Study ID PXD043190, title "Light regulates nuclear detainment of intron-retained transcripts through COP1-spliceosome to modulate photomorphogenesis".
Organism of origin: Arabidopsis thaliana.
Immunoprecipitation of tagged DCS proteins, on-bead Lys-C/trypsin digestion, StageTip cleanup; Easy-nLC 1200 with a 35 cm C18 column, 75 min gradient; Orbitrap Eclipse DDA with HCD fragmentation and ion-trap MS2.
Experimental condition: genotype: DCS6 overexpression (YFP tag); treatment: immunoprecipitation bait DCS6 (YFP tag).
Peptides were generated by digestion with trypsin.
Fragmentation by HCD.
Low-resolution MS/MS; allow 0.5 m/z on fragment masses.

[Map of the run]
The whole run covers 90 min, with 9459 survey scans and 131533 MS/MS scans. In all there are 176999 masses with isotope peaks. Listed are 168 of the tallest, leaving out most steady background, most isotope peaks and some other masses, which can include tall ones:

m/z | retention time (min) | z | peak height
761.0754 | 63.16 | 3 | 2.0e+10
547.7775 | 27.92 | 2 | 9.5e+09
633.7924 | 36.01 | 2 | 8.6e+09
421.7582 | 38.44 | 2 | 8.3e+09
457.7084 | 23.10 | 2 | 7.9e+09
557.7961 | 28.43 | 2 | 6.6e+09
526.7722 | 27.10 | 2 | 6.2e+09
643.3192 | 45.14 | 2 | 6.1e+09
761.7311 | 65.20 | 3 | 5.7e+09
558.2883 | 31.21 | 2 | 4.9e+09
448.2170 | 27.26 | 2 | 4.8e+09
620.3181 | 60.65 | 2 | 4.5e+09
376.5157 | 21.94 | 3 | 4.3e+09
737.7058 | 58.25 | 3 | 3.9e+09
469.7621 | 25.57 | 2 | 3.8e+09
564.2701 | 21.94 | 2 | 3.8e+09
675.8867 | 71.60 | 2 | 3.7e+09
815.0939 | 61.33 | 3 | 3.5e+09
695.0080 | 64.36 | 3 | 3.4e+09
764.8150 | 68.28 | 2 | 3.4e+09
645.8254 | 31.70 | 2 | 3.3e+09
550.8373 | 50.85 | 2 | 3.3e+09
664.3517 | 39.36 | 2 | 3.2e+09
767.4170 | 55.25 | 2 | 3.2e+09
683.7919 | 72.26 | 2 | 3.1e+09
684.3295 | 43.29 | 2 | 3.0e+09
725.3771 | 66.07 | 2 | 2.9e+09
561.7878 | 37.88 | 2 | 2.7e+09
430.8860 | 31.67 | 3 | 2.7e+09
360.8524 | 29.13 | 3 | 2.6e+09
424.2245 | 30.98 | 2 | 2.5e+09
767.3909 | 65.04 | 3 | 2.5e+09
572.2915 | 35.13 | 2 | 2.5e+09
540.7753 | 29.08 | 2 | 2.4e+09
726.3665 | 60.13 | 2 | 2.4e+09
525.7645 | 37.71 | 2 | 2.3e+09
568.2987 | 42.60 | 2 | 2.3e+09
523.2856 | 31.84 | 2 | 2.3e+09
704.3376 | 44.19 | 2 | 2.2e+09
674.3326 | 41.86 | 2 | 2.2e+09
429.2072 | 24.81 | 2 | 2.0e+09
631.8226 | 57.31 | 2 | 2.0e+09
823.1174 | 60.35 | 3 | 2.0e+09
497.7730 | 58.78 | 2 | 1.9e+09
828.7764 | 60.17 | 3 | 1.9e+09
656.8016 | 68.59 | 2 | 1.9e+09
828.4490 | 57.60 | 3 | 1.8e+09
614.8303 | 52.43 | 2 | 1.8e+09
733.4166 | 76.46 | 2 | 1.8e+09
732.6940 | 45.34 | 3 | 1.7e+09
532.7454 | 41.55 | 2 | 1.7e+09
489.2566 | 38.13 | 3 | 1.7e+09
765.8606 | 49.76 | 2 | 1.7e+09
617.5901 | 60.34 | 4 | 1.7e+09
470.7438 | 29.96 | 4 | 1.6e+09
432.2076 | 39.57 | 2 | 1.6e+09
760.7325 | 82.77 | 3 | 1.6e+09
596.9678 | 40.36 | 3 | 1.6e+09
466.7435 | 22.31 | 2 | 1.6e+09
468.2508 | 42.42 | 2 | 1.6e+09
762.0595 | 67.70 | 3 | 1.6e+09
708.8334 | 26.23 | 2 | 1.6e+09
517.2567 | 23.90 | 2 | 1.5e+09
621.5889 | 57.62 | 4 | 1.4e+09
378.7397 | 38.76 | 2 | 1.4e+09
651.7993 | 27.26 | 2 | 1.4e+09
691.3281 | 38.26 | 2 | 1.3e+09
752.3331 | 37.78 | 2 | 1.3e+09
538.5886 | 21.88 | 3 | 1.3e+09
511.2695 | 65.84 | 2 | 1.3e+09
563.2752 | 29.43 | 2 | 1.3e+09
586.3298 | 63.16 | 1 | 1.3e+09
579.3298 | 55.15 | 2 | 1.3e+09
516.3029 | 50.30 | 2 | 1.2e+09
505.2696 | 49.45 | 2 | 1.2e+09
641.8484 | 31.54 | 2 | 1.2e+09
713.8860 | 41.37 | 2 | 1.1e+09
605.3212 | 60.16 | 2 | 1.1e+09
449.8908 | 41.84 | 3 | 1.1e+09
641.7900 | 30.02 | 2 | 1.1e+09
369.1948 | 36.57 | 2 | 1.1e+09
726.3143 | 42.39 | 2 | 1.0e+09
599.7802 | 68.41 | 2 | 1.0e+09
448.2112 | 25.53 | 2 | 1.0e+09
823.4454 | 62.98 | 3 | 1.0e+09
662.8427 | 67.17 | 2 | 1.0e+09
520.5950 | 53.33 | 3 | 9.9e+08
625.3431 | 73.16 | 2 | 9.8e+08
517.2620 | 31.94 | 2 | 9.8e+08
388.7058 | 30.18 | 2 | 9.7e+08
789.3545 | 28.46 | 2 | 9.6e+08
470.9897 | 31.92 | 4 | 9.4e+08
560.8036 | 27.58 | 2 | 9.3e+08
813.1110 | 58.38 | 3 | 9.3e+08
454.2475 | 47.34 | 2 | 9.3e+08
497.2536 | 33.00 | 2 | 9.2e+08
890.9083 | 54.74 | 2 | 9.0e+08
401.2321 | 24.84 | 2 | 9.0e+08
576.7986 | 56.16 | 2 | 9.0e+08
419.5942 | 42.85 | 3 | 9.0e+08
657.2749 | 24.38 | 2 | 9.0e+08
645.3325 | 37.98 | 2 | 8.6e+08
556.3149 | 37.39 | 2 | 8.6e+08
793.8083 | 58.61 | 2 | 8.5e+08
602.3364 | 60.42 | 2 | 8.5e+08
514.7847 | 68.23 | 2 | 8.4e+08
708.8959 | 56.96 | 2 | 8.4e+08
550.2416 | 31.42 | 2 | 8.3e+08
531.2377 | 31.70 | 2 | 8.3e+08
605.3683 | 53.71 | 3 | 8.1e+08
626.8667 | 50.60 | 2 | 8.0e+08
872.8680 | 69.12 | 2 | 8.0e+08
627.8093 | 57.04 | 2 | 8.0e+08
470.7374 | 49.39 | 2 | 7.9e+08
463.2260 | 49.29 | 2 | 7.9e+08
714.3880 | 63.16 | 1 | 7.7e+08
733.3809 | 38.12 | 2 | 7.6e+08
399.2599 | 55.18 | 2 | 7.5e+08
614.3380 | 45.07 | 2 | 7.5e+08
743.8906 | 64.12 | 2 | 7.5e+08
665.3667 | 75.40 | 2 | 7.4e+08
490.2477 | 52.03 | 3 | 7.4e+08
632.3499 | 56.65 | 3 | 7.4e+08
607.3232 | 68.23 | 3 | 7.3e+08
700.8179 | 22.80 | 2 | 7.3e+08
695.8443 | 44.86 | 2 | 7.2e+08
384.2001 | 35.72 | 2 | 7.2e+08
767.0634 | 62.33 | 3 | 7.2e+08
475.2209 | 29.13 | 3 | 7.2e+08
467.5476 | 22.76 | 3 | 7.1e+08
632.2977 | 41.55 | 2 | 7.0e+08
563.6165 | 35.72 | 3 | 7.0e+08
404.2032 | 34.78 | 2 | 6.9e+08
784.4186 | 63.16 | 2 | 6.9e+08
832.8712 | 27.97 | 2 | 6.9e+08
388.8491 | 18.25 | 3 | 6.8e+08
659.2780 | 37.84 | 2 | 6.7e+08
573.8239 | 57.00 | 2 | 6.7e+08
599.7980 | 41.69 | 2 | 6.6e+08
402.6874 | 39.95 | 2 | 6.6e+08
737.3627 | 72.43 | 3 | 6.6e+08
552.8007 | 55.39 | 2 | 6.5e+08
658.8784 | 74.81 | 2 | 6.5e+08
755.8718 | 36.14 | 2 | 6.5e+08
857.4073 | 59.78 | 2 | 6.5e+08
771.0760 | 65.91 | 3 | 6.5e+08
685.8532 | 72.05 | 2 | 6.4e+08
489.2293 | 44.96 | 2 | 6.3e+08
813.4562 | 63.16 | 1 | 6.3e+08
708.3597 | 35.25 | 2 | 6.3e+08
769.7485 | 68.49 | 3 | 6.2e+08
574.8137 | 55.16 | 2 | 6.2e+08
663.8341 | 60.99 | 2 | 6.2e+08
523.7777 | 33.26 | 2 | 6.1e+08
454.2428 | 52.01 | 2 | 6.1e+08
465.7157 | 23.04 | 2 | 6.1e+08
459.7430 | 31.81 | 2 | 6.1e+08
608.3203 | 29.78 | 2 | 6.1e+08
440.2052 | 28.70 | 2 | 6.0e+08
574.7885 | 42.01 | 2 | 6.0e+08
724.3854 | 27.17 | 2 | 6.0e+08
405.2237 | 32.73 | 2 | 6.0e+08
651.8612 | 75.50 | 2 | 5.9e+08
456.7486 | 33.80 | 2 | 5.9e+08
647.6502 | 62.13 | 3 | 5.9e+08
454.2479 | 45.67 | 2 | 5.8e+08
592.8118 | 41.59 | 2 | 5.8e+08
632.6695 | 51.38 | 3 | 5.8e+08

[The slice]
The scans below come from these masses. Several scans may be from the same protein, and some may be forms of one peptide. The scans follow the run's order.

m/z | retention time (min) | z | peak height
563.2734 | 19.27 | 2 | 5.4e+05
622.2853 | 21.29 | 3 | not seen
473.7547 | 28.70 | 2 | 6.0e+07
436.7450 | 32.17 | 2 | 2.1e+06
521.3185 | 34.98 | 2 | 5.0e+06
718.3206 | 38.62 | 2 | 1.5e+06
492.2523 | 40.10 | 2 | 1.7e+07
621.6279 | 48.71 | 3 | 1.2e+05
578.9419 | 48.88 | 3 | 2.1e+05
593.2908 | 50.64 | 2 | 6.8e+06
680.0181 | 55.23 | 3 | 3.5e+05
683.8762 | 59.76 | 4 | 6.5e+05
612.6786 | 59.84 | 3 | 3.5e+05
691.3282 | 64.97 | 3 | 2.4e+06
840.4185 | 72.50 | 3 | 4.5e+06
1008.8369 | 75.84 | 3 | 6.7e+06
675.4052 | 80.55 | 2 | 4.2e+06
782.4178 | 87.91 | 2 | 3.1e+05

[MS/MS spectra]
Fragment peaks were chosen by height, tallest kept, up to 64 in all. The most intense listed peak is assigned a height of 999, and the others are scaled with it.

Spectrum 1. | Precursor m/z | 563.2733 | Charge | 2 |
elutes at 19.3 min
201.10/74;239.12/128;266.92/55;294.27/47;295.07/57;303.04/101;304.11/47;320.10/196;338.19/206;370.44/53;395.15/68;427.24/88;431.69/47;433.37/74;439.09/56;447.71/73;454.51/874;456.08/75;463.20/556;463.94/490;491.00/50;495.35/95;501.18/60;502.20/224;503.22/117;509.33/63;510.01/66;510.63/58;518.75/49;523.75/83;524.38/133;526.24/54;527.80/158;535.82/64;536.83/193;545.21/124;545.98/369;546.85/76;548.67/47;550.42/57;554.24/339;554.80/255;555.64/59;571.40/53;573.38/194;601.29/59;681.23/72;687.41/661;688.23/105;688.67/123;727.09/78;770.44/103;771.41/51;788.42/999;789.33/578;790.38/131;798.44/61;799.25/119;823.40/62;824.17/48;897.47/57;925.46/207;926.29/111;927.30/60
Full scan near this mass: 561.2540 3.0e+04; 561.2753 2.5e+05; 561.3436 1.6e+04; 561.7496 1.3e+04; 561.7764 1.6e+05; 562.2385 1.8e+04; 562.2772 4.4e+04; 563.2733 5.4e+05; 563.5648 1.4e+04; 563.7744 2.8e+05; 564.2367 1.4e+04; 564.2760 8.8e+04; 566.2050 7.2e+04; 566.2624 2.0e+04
Match: AEHTNAAQQR, very high
Labelled peaks: 502.20 is y4 | 573.38 is y5 +A | 687.41 is y6 +N | 788.42 is y7 +T | 925.46 is y8 +H | 463.20 is y8^2 | 527.80 is y9^2 +E | 201.10 is b2 +AE | 338.19 is b3 +H | 439.09 is b4 +T | 823.40 is b8 | 770.44 is y7-H2O | 320.10 is b3-H2O | 554.24 is prec-H2O^2 | 688.23 is y6 iso1 | 789.33 is y7 iso1 | 926.29 is y8 iso1

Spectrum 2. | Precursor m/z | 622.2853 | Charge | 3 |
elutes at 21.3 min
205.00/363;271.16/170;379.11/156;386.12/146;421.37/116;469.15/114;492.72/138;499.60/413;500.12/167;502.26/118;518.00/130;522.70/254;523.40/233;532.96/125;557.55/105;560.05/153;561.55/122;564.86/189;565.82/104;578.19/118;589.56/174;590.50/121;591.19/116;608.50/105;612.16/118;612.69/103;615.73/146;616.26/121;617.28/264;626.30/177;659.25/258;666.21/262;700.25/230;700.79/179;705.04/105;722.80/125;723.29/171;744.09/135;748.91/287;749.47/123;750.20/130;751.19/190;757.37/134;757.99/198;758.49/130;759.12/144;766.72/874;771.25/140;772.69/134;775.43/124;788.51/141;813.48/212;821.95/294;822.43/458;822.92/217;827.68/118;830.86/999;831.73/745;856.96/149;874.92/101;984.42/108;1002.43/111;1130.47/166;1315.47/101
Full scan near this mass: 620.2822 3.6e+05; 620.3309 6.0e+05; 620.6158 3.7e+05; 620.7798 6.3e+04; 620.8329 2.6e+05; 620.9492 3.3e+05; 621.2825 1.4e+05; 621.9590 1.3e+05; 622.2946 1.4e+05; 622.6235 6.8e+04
Match: GFESNEREQEQQQQK, very high
Labelled peaks: 659.25 is y5 | 788.51 is y6 +E | 523.40 is y8^2 +EQ | 666.21 is y10^2 +ER | 766.72 is y12^2 +SN | 830.86 is y13^2 +E | 205.00 is b2 +GF | 421.37 is b4 +ES | 722.80 is y11^2 or b12-H2O^2

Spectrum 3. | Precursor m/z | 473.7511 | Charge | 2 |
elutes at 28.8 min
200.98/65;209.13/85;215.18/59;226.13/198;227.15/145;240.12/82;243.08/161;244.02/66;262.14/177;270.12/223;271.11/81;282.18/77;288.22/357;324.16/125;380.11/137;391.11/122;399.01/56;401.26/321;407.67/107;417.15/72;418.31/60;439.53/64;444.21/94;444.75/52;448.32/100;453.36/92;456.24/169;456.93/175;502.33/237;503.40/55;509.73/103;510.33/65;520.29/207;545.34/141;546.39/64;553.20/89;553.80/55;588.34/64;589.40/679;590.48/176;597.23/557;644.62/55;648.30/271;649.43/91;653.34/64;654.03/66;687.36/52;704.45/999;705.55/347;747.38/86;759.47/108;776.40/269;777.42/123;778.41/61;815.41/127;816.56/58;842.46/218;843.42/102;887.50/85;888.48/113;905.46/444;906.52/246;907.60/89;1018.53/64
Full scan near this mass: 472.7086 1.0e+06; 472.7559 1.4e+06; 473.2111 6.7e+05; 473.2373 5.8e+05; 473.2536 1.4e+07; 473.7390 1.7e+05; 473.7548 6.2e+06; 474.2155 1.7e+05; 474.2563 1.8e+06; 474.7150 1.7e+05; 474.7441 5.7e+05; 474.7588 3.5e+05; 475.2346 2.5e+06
Match: NQDSTILR, very high
Labelled peaks: 288.22 is y2 +LR | 401.26 is y3 +I | 502.33 is y4 +T | 589.40 is y5 +S | 704.45 is y6 +D | 243.08 is b2 +NQ | 270.12 is y2-H2O | 687.36 is y6-NH3 | 815.41 is y7-NH3 | 226.13 is b2-NH3 | 215.18 is a2 | 417.15 is a4 | 503.40 is y4 iso1 | 590.48 is y5 iso1 | 705.55 is y6 iso1 | 816.56 is y7-NH3 iso1

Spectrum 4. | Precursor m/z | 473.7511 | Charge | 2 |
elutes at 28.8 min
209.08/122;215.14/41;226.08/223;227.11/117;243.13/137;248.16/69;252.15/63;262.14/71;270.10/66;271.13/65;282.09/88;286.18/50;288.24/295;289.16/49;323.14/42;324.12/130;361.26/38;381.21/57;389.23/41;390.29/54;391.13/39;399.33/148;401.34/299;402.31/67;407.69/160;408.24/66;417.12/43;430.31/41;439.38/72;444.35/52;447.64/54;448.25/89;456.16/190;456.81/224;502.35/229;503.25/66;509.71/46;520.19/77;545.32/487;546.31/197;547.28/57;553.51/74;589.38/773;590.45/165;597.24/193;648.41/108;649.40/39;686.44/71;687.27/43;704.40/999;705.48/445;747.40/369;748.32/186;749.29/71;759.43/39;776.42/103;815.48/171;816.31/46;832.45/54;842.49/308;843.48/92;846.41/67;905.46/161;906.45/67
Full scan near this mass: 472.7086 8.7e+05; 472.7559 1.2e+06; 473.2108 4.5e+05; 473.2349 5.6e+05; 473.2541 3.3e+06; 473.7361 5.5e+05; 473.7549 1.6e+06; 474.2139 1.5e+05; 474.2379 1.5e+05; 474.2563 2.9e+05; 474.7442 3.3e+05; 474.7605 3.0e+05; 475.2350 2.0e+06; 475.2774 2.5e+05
The same precursor as scan 3 and at about the same time. The peaks in common include that scan's b2, y2, y3, y4, y5 and y6.
Match: NQDSTILR, very high
Labelled peaks: 288.24 is y2 +LR | 401.34 is y3 +I | 502.35 is y4 +T | 589.38 is y5 +S | 704.40 is y6 +D | 832.45 is y7 +Q | 243.13 is b2 +NQ | 686.44 is y6-H2O | 815.48 is y7-NH3 | 226.08 is b2-NH3 | 215.14 is a2 | 402.31 is y3 iso1 | 503.25 is y4 iso1 | 590.45 is y5 iso1 | 705.48 is y6 iso1 | 816.31 is y7-NH3 iso1

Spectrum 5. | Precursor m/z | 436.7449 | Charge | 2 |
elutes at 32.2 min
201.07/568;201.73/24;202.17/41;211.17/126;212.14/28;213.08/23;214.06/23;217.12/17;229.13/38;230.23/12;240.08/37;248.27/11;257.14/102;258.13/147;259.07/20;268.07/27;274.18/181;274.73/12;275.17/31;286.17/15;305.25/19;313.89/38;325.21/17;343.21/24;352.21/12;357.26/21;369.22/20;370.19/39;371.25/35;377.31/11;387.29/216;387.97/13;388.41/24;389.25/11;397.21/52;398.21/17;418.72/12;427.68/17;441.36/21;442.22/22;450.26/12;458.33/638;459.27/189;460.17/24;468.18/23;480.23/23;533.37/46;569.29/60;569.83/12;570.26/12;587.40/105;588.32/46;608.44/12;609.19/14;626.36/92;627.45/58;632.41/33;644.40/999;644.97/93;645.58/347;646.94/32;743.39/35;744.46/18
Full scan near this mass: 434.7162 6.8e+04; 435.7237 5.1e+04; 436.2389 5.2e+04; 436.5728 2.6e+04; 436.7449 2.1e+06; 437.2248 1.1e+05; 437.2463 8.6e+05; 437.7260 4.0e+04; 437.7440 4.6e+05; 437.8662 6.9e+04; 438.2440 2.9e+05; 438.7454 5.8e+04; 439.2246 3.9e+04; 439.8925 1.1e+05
Match: EVGEAIVR, very high
Labelled peaks: 274.18 is y2 +VR | 387.29 is y3 +I | 458.33 is y4 +A | 587.40 is y5 +E | 644.40 is y6 +G | 743.39 is y7 +V | 229.13 is b2 +EV | 257.14 is y2-NH3 | 369.22 is y3-H2O | 370.19 is y3-NH3 | 441.36 is y4-NH3 | 569.29 is y5-H2O | 626.36 is y6-H2O | 211.17 is b2-H2O | 268.07 is b3-H2O | 397.21 is b4-H2O | 468.18 is b5-H2O | 201.07 is a2 | 258.13 is a3 | 398.21 is b4-H2O iso1 | 459.27 is y4 iso1 | 588.32 is y5 iso1 | 744.46 is y7 iso1

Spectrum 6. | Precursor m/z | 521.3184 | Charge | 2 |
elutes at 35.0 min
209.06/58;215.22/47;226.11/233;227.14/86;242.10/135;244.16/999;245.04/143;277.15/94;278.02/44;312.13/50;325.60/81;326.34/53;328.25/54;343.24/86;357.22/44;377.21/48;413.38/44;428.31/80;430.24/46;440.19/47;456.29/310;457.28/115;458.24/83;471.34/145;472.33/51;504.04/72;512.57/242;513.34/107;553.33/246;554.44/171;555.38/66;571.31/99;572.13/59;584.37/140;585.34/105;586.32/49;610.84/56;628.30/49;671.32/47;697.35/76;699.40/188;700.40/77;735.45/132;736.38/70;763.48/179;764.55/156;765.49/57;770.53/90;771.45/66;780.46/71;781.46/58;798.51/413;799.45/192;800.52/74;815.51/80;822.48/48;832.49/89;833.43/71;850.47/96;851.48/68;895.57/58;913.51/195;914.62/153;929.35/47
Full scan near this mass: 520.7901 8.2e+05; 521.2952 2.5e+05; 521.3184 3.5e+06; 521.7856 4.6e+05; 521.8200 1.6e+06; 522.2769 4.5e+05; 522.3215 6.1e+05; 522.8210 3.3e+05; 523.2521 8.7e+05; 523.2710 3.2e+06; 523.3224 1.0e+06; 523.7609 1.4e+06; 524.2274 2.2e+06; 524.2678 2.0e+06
Match: KDTIIGAVPK, very high
Labelled peaks: 343.24 is y3 +VPK | 471.34 is y5 +GA | 584.37 is y6 +I | 798.51 is y8 +TI | 913.51 is y9 +D | 458.24 is b4 | 571.31 is b5 +I | 628.30 is b6 +G | 699.40 is b7 +A | 328.25 is b3-NH3 | 440.19 is b4-H2O | 553.33 is b5-H2O | 430.24 is a4 | 226.11 is b2-H2O or y2-H2O | 244.16 is y2 or b2 | 512.57 is prec-H2O^2 | 472.33 is y5 iso1 | 700.40 is b7 iso1 | 799.45 is y8 iso1

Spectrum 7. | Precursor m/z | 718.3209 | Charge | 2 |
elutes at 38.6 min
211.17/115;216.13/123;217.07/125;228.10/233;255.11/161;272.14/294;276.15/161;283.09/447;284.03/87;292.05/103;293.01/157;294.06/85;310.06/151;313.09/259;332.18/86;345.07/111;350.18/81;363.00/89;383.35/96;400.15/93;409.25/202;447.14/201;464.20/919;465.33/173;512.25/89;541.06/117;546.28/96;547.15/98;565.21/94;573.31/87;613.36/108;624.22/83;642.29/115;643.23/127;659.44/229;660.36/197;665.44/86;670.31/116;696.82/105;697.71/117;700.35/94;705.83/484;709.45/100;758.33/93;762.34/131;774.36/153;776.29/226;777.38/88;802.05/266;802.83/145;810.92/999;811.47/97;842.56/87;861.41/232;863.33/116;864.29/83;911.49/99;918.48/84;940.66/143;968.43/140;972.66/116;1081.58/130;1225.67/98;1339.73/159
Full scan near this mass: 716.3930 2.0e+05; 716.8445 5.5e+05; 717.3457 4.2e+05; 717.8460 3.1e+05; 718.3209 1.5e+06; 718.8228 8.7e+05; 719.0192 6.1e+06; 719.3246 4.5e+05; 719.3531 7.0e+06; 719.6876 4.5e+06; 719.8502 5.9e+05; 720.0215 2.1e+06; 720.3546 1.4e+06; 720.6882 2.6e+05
Match: LNTDESPNTPGQY, very high
Labelled peaks: 310.06 is y2 +QY | 464.20 is y4 +PG | 565.21 is y5 +T | 776.29 is y7 +PN | 863.33 is y8 +S | 228.10 is b2 +LN | 573.31 is b5 +TDE | 292.05 is y2-H2O | 447.14 is y4-NH3 | 758.33 is y7-H2O | 211.17 is b2-NH3 | 642.29 is b6-H2O | 643.23 is b6-NH3 | 709.45 is prec-H2O^2 | 465.33 is y4 iso1 | 777.38 is y7 iso1 | 864.29 is y8 iso1

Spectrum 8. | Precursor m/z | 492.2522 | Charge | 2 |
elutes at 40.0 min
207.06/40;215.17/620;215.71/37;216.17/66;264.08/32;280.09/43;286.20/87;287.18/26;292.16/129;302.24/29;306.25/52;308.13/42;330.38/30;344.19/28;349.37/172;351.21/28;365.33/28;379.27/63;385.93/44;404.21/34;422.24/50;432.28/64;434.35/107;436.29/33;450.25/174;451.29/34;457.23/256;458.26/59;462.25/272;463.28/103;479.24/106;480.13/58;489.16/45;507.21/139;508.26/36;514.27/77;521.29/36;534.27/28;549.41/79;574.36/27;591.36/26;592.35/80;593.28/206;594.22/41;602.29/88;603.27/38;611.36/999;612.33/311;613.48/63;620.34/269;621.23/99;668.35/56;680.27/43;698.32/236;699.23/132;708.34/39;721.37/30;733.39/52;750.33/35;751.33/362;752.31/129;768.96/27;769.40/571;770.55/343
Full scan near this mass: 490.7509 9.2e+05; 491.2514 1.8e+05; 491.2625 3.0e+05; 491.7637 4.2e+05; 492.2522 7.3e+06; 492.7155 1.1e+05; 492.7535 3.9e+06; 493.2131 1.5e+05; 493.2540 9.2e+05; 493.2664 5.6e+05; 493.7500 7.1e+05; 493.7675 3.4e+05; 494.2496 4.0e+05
Match: TIASPGHGIM, very high
Labelled peaks: 457.23 is y4 | 514.27 is y5 +G | 611.36 is y6 +P | 698.32 is y7 +S | 769.40 is y8 +A | 215.17 is b2 +TI | 286.20 is b3 +A | 721.37 is b8 | 593.28 is y6-H2O | 458.26 is y4 iso1 | 594.22 is y6-H2O iso1 | 612.33 is y6 iso1 | 699.23 is y7 iso1 | 770.55 is y8 iso1

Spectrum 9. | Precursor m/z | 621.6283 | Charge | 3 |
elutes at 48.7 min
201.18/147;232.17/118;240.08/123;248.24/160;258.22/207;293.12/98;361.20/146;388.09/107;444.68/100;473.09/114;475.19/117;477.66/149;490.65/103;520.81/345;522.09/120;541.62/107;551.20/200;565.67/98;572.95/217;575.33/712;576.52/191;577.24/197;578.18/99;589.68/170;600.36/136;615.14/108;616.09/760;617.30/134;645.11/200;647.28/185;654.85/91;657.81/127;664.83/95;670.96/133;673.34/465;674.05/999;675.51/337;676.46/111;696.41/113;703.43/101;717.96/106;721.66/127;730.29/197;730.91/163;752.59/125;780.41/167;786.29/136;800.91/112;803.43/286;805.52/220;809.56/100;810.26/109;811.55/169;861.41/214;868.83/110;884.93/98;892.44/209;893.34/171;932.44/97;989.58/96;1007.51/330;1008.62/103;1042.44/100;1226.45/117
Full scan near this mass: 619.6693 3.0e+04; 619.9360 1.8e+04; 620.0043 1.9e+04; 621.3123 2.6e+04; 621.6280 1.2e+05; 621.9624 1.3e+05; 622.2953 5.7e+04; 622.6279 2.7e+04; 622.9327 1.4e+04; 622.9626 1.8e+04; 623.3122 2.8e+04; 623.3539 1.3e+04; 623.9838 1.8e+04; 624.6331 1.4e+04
Match: QEFIGGSHDSMVTLEGR, very high
Labelled peaks: 232.17 is y2 +GR | 361.20 is y3 +E | 805.52 is y7 | 892.44 is y8 +S | 1007.51 is y9 +D | 572.95 is y10^2 +H | 673.34 is y13^2 +GGS | 803.43 is y15^2 +FI | 258.22 is b2 +QE | 240.08 is b2-H2O | 520.81 is b10-H2O^2 | 575.33 is y5 or b5 | 645.11 is y12^2 or b12^2 | 1008.62 is y9 iso1

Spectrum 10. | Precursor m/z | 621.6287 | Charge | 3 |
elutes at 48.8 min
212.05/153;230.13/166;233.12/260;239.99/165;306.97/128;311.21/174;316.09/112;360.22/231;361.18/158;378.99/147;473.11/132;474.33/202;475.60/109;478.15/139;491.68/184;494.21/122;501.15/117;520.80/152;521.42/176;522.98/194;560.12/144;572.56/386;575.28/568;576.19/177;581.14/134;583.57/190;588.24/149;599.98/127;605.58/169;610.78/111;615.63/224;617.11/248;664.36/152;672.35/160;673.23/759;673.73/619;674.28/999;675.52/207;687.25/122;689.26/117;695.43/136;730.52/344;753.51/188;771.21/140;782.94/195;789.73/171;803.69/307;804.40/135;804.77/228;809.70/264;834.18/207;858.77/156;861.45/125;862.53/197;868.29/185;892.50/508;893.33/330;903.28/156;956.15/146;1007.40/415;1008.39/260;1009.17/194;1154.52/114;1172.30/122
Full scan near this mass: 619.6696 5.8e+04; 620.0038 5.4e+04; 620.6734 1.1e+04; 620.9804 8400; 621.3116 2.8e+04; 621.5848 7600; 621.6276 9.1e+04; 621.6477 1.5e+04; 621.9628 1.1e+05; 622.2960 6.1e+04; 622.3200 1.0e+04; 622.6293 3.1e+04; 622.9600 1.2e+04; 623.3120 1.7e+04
The same precursor as scan 9 and at about the same time. Shared peaks include that scan's y8, y9, y10^2, y13^2 and y15^2.
Match: QEFIGGSHDSMVTLEGR, very high
Labelled peaks: 474.33 is y4 | 674.28 is y6 +VT | 892.50 is y8 +SM | 1007.40 is y9 +D | 572.56 is y10^2 +H | 673.23 is y13^2 +GGS | 803.69 is y15^2 +FI | 868.29 is y16^2 +E | 695.43 is b13^2 | 239.99 is b2-H2O | 501.15 is b4-NH3 | 230.13 is a2 | 575.28 is y5 or b5 | 893.33 is y8 iso1 | 1008.39 is y9 iso1

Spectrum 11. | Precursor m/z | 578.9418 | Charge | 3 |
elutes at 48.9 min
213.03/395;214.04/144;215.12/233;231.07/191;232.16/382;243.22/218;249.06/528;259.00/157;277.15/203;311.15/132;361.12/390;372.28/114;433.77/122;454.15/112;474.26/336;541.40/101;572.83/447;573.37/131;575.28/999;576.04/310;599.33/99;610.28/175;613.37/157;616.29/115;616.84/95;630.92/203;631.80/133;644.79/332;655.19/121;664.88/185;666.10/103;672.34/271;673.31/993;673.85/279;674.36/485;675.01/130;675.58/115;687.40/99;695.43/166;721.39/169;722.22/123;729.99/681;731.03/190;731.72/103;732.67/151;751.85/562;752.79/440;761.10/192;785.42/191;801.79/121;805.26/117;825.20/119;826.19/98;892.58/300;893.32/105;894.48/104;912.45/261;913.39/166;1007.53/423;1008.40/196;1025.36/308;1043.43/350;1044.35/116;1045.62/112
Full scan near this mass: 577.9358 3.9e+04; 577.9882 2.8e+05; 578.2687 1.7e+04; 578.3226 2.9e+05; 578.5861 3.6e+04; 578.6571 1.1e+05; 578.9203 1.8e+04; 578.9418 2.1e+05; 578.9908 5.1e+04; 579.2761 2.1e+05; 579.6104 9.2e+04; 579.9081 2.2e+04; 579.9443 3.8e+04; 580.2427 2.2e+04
Against scan 9, this peptide measures about 128.06 Da lighter. Shared peaks include that scan's y2, y3, y8, y9, y10^2 and y13^2.
Match: EFIGGSHDSMVTLEGR, very high
Labelled peaks: 232.16 is y2 +GR | 361.12 is y3 +E | 474.26 is y4 +L | 575.28 is y5 +T | 674.36 is y6 +V | 892.58 is y8 +SM | 1007.53 is y9 +D | 572.83 is y10^2 +H | 616.29 is y11^2 +S | 644.79 is y12^2 +G | 673.31 is y13^2 +G | 729.99 is y14^2 +I | 277.15 is b2 +EF | 215.12 is y2-NH3 | 1043.43 is b10-H2O | 249.06 is a2 | 1008.40 is y9 iso1 | 1044.35 is b10-H2O iso1

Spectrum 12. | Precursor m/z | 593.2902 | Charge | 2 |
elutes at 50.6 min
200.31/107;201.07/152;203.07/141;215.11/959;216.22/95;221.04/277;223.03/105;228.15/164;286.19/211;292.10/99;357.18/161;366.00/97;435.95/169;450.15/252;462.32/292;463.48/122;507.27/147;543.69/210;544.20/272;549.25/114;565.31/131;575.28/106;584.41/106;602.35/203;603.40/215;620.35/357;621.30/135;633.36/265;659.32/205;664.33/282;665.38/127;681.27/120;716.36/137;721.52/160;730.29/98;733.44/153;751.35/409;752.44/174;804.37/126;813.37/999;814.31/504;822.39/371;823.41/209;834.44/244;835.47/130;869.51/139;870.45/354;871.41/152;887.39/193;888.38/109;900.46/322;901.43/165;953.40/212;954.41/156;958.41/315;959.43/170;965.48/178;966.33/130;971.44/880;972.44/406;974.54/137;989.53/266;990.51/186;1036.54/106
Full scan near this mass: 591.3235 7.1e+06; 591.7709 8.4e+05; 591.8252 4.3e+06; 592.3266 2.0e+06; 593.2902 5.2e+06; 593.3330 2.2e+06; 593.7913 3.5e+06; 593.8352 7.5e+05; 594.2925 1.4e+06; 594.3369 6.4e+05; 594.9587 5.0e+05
Against scan 8, this peptide measures about 202.08 Da heavier. Shared peaks include that scan's b2 and b3. Moved by the same mass: that scan's y4 to 659.32 (y6 here), y5 to 716.36 (y7 here), y6 to 813.37 (y8 here), y7 to 900.46 (y9 here), y8 to 971.44 (y10 here).
Match: TIASPGHGIMAM, very high
Labelled peaks: 221.04 is y2 +AM | 659.32 is y6 | 716.36 is y7 +G | 813.37 is y8 +P | 900.46 is y9 +S | 971.44 is y10 +A | 215.11 is b2 +TI | 286.19 is b3 +A | 664.33 is b7 | 834.44 is b9 +GI | 965.48 is b10 +M | 1036.54 is b11 +A | 203.07 is y2-H2O | 953.40 is y10-H2O | 584.41 is prec-H2O^2 | 665.38 is b7 iso1 | 814.31 is y8 iso1 | 835.47 is b9 iso1 | 901.43 is y9 iso1 | 954.41 is y10-H2O iso1 | 966.33 is b10 iso1 | 972.44 is y10 iso1

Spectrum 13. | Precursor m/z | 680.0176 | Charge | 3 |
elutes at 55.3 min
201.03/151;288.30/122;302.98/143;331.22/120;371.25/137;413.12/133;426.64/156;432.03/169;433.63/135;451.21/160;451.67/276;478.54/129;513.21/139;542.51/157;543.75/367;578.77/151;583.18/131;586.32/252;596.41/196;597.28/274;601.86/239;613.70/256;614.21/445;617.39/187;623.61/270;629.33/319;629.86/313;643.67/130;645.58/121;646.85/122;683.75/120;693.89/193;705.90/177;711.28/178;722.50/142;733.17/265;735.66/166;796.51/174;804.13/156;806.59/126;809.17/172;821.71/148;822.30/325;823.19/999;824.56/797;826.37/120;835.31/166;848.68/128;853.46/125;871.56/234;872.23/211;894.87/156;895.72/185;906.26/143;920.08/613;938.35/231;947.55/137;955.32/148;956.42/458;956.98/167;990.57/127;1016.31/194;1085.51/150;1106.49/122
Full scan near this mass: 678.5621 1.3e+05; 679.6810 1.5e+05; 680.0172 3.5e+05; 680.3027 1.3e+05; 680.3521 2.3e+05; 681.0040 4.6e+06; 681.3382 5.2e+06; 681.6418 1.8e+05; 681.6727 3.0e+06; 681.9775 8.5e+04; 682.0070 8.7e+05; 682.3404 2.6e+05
Match: KAPVLSDKDFNPEFFQR, very high
Labelled peaks: 302.98 is y2 +QR | 597.28 is y4 +FF | 823.19 is y6 +PE | 822.30 is y13^2 | 871.56 is y14^2 +V | 920.08 is y15^2 +P | 955.32 is y16^2 +A | 596.41 is b6 | 711.28 is b7 +D

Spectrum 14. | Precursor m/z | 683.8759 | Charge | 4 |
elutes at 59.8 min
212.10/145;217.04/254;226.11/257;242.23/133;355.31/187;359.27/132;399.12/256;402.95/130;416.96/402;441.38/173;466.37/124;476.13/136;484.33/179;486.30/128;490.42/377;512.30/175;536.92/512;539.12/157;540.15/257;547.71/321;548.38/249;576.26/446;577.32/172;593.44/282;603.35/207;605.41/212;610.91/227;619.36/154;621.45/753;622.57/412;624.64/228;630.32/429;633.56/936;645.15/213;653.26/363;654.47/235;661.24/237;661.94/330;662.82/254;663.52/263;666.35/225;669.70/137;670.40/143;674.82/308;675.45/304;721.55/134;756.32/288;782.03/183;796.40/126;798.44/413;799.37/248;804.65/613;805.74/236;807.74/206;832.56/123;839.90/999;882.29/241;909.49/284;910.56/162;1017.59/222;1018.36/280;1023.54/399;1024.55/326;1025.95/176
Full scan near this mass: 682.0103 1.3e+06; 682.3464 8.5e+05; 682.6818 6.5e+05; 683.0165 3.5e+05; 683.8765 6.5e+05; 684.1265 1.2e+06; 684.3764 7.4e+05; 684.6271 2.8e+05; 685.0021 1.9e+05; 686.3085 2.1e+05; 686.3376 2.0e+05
Match: SEPSGLKPTDLPSVDSVPKPSIIVNR, very high
Labelled peaks: 798.44 is y7 | 1023.54 is y9 +PK | 605.41 is y11^2 +SV | 756.32 is y14^2 +SVD | 804.65 is y15^2 +P | 536.92 is y15^3 | 1017.59 is y19^2 | 839.90 is y24^3 | 217.04 is b2 +SE | 796.40 is b8 | 484.33 is y4-NH3 | 909.49 is y8-NH3 or y17-H2O^2 | 799.37 is y7 iso1 | 1024.55 is y9 iso1

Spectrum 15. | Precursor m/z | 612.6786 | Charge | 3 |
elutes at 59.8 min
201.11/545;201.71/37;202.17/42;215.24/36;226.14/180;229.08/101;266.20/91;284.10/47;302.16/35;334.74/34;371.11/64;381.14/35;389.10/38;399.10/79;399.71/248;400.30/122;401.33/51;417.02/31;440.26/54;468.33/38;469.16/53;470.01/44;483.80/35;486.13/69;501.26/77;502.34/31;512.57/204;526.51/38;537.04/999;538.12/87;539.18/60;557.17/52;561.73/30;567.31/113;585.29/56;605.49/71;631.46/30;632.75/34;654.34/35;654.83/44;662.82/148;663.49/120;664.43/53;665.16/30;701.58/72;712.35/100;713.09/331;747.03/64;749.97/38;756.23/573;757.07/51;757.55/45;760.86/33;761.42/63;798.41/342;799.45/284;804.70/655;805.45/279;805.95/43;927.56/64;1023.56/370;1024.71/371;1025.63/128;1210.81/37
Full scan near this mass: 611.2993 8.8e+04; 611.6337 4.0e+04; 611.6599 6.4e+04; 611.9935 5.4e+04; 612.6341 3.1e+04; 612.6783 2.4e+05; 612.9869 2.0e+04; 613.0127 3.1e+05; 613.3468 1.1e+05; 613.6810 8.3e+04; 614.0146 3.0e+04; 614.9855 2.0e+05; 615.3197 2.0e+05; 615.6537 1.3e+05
Against scan 14, the neutral mass is about 896.46 Da lighter. The peaks in common include scan 14's y7, y9, y11^2, y14^2, y15^2 and y15^3.
Match: DLPSVDSVPKPSIIVNR, very high
Labelled peaks: 501.26 is y4 | 798.41 is y7 +PSI | 399.71 is y7^2 | 1023.56 is y9 +PK | 512.57 is y9^2 | 561.73 is y10^2 +V | 605.49 is y11^2 +S | 662.82 is y12^2 +D | 712.35 is y13^2 +V | 756.23 is y14^2 +S | 804.70 is y15^2 +P | 537.04 is y15^3 | 229.08 is b2 +DL | 201.11 is a2 | 502.34 is y4 iso1

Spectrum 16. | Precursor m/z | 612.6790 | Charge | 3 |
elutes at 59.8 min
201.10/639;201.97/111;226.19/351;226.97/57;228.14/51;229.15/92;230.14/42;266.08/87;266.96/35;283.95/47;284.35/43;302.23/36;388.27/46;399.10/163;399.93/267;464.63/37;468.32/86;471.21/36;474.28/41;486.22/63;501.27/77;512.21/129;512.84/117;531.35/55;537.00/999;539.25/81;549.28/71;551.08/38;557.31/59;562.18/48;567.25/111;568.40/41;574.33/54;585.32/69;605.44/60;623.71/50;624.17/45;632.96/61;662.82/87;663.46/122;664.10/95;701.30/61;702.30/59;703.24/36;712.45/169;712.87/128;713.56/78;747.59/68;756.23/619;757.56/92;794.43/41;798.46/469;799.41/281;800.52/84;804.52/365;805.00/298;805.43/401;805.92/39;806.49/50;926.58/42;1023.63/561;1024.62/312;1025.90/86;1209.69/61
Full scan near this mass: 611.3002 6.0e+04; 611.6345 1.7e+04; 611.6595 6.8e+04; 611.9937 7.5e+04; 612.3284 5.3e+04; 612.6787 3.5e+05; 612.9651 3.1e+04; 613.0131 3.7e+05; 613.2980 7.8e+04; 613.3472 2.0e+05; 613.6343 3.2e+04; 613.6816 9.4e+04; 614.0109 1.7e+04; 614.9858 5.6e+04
The same precursor as scan 15 and at about the same time. The peaks in common include that scan's y9, y10^2, y11^2, y12^2, y13^2, y14^2, y15^2 and y15^3.
Match: DLPSVDSVPKPSIIVNR, very high
Labelled peaks: 388.27 is y3 +VNR | 501.27 is y4 +I | 701.30 is y6 +SI | 798.46 is y7 +P | 399.93 is y7^2 | 926.58 is y8 +K | 1023.63 is y9 +P | 562.18 is y10^2 +V | 1209.69 is y11 +S | 605.44 is y11^2 | 662.82 is y12^2 +D | 712.45 is y13^2 +V | 756.23 is y14^2 +S | 804.52 is y15^2 +P | 537.00 is y15^3 | 229.15 is b2 +DL | 512.21 is b5 +PSV | 201.10 is a2 | 799.41 is y7 iso1 | 1024.62 is y9 iso1

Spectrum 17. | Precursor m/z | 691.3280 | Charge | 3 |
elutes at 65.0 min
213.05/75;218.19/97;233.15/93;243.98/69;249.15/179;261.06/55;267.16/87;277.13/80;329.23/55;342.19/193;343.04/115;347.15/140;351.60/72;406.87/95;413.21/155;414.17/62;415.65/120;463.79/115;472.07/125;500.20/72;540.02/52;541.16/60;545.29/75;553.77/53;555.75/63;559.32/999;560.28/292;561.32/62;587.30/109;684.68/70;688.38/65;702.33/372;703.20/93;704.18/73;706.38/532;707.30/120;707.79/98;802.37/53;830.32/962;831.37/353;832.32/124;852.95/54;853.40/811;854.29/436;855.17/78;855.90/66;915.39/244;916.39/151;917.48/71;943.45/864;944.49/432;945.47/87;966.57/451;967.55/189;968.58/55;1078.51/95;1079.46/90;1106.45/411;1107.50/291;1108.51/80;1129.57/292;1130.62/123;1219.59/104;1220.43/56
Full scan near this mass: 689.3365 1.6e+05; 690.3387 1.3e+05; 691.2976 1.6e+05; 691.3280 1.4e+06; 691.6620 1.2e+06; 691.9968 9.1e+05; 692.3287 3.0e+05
Match: RNDNSDQLYIFFPDEAK, very high
Labelled peaks: 218.19 is y2 +AK | 347.15 is y3 +E | 559.32 is y5 +PD | 706.38 is y6 +F | 853.40 is y7 +F | 966.57 is y8 +I | 1129.57 is y9 +Y | 500.20 is b4 | 587.30 is b5 +S | 702.33 is b6 +D | 351.60 is b6^2 | 830.32 is b7 +Q | 415.65 is b7^2 | 943.45 is b8 +L | 472.07 is b8^2 | 1106.45 is b9 +Y | 553.77 is b9^2 | 1219.59 is b10 +I | 329.23 is y3-H2O | 688.38 is y6-H2O | 802.37 is a7 | 560.28 is y5 iso1 | 703.20 is b6 iso1 | 707.30 is y6 iso1 | 831.37 is b7 iso1 | 854.29 is y7 iso1 | 944.49 is b8 iso1 | 967.55 is y8 iso1 | 1107.50 is b9 iso1 | 1130.62 is y9 iso1 | 1220.43 is b10 iso1

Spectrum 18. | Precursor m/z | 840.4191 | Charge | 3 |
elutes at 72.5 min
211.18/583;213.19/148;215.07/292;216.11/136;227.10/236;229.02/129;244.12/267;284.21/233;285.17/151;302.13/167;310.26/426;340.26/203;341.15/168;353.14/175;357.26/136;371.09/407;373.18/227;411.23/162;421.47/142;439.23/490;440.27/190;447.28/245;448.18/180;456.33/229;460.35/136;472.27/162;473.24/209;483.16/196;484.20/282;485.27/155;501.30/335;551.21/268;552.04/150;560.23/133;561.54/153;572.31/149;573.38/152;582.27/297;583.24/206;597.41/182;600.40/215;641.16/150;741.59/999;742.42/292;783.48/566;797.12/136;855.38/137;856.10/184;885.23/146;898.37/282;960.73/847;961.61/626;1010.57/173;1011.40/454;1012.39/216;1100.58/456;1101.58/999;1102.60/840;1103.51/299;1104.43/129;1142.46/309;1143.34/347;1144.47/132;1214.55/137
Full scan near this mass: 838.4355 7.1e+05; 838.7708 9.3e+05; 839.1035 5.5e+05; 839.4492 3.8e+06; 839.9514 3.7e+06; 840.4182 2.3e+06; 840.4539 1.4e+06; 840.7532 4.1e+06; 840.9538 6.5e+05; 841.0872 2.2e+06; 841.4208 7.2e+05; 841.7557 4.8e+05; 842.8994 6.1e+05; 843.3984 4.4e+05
Match: QDSGLVPIVEPEIMLDGEHGIDR, very high
Labelled peaks: 460.35 is y4 | 597.41 is y5 +H | 783.48 is y7 +GE | 898.37 is y8 +D | 1011.40 is y9 +L | 1142.46 is y10 +M | 741.59 is y13^2 +PEI | 855.38 is y15^2 +VE | 960.73 is y17^2 +PI | 244.12 is b2 +QD | 501.30 is b5 +SGL | 600.40 is b6 +V | 227.10 is b2-NH3 | 371.09 is b4-NH3 | 483.16 is b5-H2O | 484.20 is b5-NH3 | 582.27 is b6-H2O | 473.24 is a5 | 1012.39 is y9 iso1

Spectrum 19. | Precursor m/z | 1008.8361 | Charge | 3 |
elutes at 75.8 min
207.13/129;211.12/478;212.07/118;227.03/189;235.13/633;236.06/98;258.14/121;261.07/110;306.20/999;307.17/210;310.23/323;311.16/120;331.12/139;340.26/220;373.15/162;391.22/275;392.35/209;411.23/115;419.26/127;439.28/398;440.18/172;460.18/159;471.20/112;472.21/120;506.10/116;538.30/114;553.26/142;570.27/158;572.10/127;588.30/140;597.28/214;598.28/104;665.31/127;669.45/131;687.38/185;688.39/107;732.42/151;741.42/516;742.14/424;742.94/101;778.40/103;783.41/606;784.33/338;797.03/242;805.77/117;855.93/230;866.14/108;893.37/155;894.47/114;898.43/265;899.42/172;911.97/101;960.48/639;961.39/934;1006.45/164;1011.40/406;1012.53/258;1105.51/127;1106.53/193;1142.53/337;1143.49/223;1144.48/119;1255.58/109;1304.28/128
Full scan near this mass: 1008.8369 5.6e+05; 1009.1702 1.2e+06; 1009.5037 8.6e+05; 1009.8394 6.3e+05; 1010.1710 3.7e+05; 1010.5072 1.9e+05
Relative to scan 18, this peptide measures about 505.25 Da heavier. Recurring here: that scan's y4, y5, y7, y8, y9, y10, y13^2 and y17^2. Moved by the same mass: that scan's b5 to 1006.45 (b10 here), b6 to 1105.51 (b11 here).
Match: YAAISQDSGLVPIVEPEIMLDGEHGIDR, very high
Labelled peaks: 460.18 is y4 | 597.28 is y5 +H | 783.41 is y7 +GE | 898.43 is y8 +D | 1011.40 is y9 +L | 1142.53 is y10 +M | 1255.58 is y11 +I | 741.42 is y13^2 +PE | 805.77 is y14^2 +E | 911.97 is y16^2 +IV | 960.48 is y17^2 +P | 235.13 is b2 +YA | 306.20 is b3 +A | 419.26 is b4 +I | 893.37 is b9 | 1006.45 is b10 +L | 1105.51 is b11 +V | 207.13 is a2 | 391.22 is a4 | 598.28 is y5 iso1 | 784.33 is y7 iso1 | 894.47 is b9 iso1 | 899.42 is y8 iso1 | 1012.53 is y9 iso1 | 1143.49 is y10 iso1

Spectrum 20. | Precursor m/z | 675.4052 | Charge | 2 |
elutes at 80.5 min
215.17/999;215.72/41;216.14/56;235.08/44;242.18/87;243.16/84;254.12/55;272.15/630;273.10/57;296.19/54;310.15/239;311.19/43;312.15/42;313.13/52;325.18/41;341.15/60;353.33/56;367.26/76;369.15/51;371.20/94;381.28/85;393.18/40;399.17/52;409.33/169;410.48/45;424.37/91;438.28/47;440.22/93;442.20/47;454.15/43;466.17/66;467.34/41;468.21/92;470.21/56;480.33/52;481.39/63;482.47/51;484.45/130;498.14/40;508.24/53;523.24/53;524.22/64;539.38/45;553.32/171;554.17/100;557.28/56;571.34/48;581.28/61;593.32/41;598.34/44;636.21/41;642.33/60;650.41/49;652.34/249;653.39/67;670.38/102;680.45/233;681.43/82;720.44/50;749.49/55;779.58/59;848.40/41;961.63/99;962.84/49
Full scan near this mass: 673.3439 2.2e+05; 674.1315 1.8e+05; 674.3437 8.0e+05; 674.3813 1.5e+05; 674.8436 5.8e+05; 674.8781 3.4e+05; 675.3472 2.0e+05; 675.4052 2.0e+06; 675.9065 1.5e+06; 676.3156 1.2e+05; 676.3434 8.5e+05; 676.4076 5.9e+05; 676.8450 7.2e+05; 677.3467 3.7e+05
Match: ALGVETVPVLVGPV, very high
Labelled peaks: 215.17 is y2 +PV | 272.15 is y3 +G | 371.20 is y4 +V | 484.45 is y5 +L | 680.45 is y7 +PV | 779.58 is y8 +V | 242.18 is b3 +ALG | 341.15 is b4 +V | 470.21 is b5 +E | 571.34 is b6 +T | 670.38 is b7 +V | 254.12 is y3-H2O | 353.33 is y4-H2O | 553.32 is b6-H2O | 652.34 is b7-H2O | 749.49 is b8-H2O | 848.40 is b9-H2O | 961.63 is b10-H2O | 442.20 is a5 | 653.39 is b7-H2O iso1 | 681.43 is y7 iso1

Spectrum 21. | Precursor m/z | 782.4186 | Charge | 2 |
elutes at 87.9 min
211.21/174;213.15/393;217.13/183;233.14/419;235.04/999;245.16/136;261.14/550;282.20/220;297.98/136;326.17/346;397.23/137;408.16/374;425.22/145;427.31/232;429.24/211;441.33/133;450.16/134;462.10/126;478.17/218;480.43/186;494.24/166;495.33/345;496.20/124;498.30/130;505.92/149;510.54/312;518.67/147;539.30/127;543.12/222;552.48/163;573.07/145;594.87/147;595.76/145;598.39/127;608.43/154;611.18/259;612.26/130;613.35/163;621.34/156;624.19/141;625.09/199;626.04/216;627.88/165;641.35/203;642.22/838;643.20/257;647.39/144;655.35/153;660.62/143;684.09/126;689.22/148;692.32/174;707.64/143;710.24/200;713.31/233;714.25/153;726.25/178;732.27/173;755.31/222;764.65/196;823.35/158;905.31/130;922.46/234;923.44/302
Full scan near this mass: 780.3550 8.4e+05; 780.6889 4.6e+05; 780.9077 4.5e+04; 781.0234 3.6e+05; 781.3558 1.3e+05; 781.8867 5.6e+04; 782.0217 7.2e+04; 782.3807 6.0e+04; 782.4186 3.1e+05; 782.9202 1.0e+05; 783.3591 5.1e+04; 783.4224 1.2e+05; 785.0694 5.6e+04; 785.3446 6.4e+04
Match: LVLVDTPLAPYFSE, very high
Labelled peaks: 235.04 is y2 +SE | 642.22 is y5 +PYF | 713.31 is y6 +A | 923.44 is y8 +PL | 213.15 is b2 +LV | 326.17 is b3 +L | 425.22 is b4 +V | 641.35 is b6 +DT | 922.46 is b9 +PLA | 624.19 is y5-H2O | 613.35 is a6 | 643.20 is y5 iso1

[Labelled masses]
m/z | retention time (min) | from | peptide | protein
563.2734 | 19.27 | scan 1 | AEHTNAAQQR | VCS
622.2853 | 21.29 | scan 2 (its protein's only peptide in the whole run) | GFESNEREQEQQQQK | BKI1 (rests on one peptide)
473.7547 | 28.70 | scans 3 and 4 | NQDSTILR | IP5P15
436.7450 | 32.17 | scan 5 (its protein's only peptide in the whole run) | EVGEAIVR | PPD7 (rests on one peptide)
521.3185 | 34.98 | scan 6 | KDTIIGAVPK | TRXM2
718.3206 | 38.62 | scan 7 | LNTDESPNTPGQY | TRXM2
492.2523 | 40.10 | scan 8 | TIASPGHGIM | FBA1
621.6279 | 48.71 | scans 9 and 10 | QEFIGGSHDSMVTLEGR | TOR1
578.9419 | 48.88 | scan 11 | EFIGGSHDSMVTLEGR | TOR1
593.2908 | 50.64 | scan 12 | TIASPGHGIMAM | FBA1
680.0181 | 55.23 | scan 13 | KAPVLSDKDFNPEFFQR | TOR1
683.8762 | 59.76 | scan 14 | SEPSGLKPTDLPSVDSVPKPSIIVNR | VCS
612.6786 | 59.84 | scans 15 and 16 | DLPSVDSVPKPSIIVNR | VCS
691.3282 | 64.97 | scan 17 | RNDNSDQLYIFFPDEAK | NRPB5A
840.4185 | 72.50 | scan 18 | QDSGLVPIVEPEIMLDGEHGIDR | FBA1
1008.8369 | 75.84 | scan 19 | YAAISQDSGLVPIVEPEIMLDGEHGIDR | FBA1
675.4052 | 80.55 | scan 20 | ALGVETVPVLVGPV | MS2
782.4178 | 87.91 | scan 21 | LVLVDTPLAPYFSE | VHA-d1 (or a close relative)

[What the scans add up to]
- Scans 1, 14, 15 and 16: 3 peptides of Enhancer of mRNA-decapping protein 4 (VCS, Q9LTT8). These scans cover residues 584-609 and 1126-1135 of its 1344 residues.
- Scans 6 and 7: 2 peptides of Thioredoxin M2, chloroplastic (TRXM2, Q9SEU8). These scans cover residues 136-148 and 165-174 of its 186 residues.
- Scans 8, 12, 18 and 19: 4 peptides of Fructose-bisphosphate aldolase 1, chloroplastic (FBA1, Q9SJU4). These scans cover residues 62-73 and 212-239 of its 399 residues.
- Scans 9, 10, 11 and 13: 3 peptides of Microtubule-associated protein TORTIFOLIA1 (TOR1, Q9T041). These scans cover residues 392-408 and 529-545 of its 864 residues.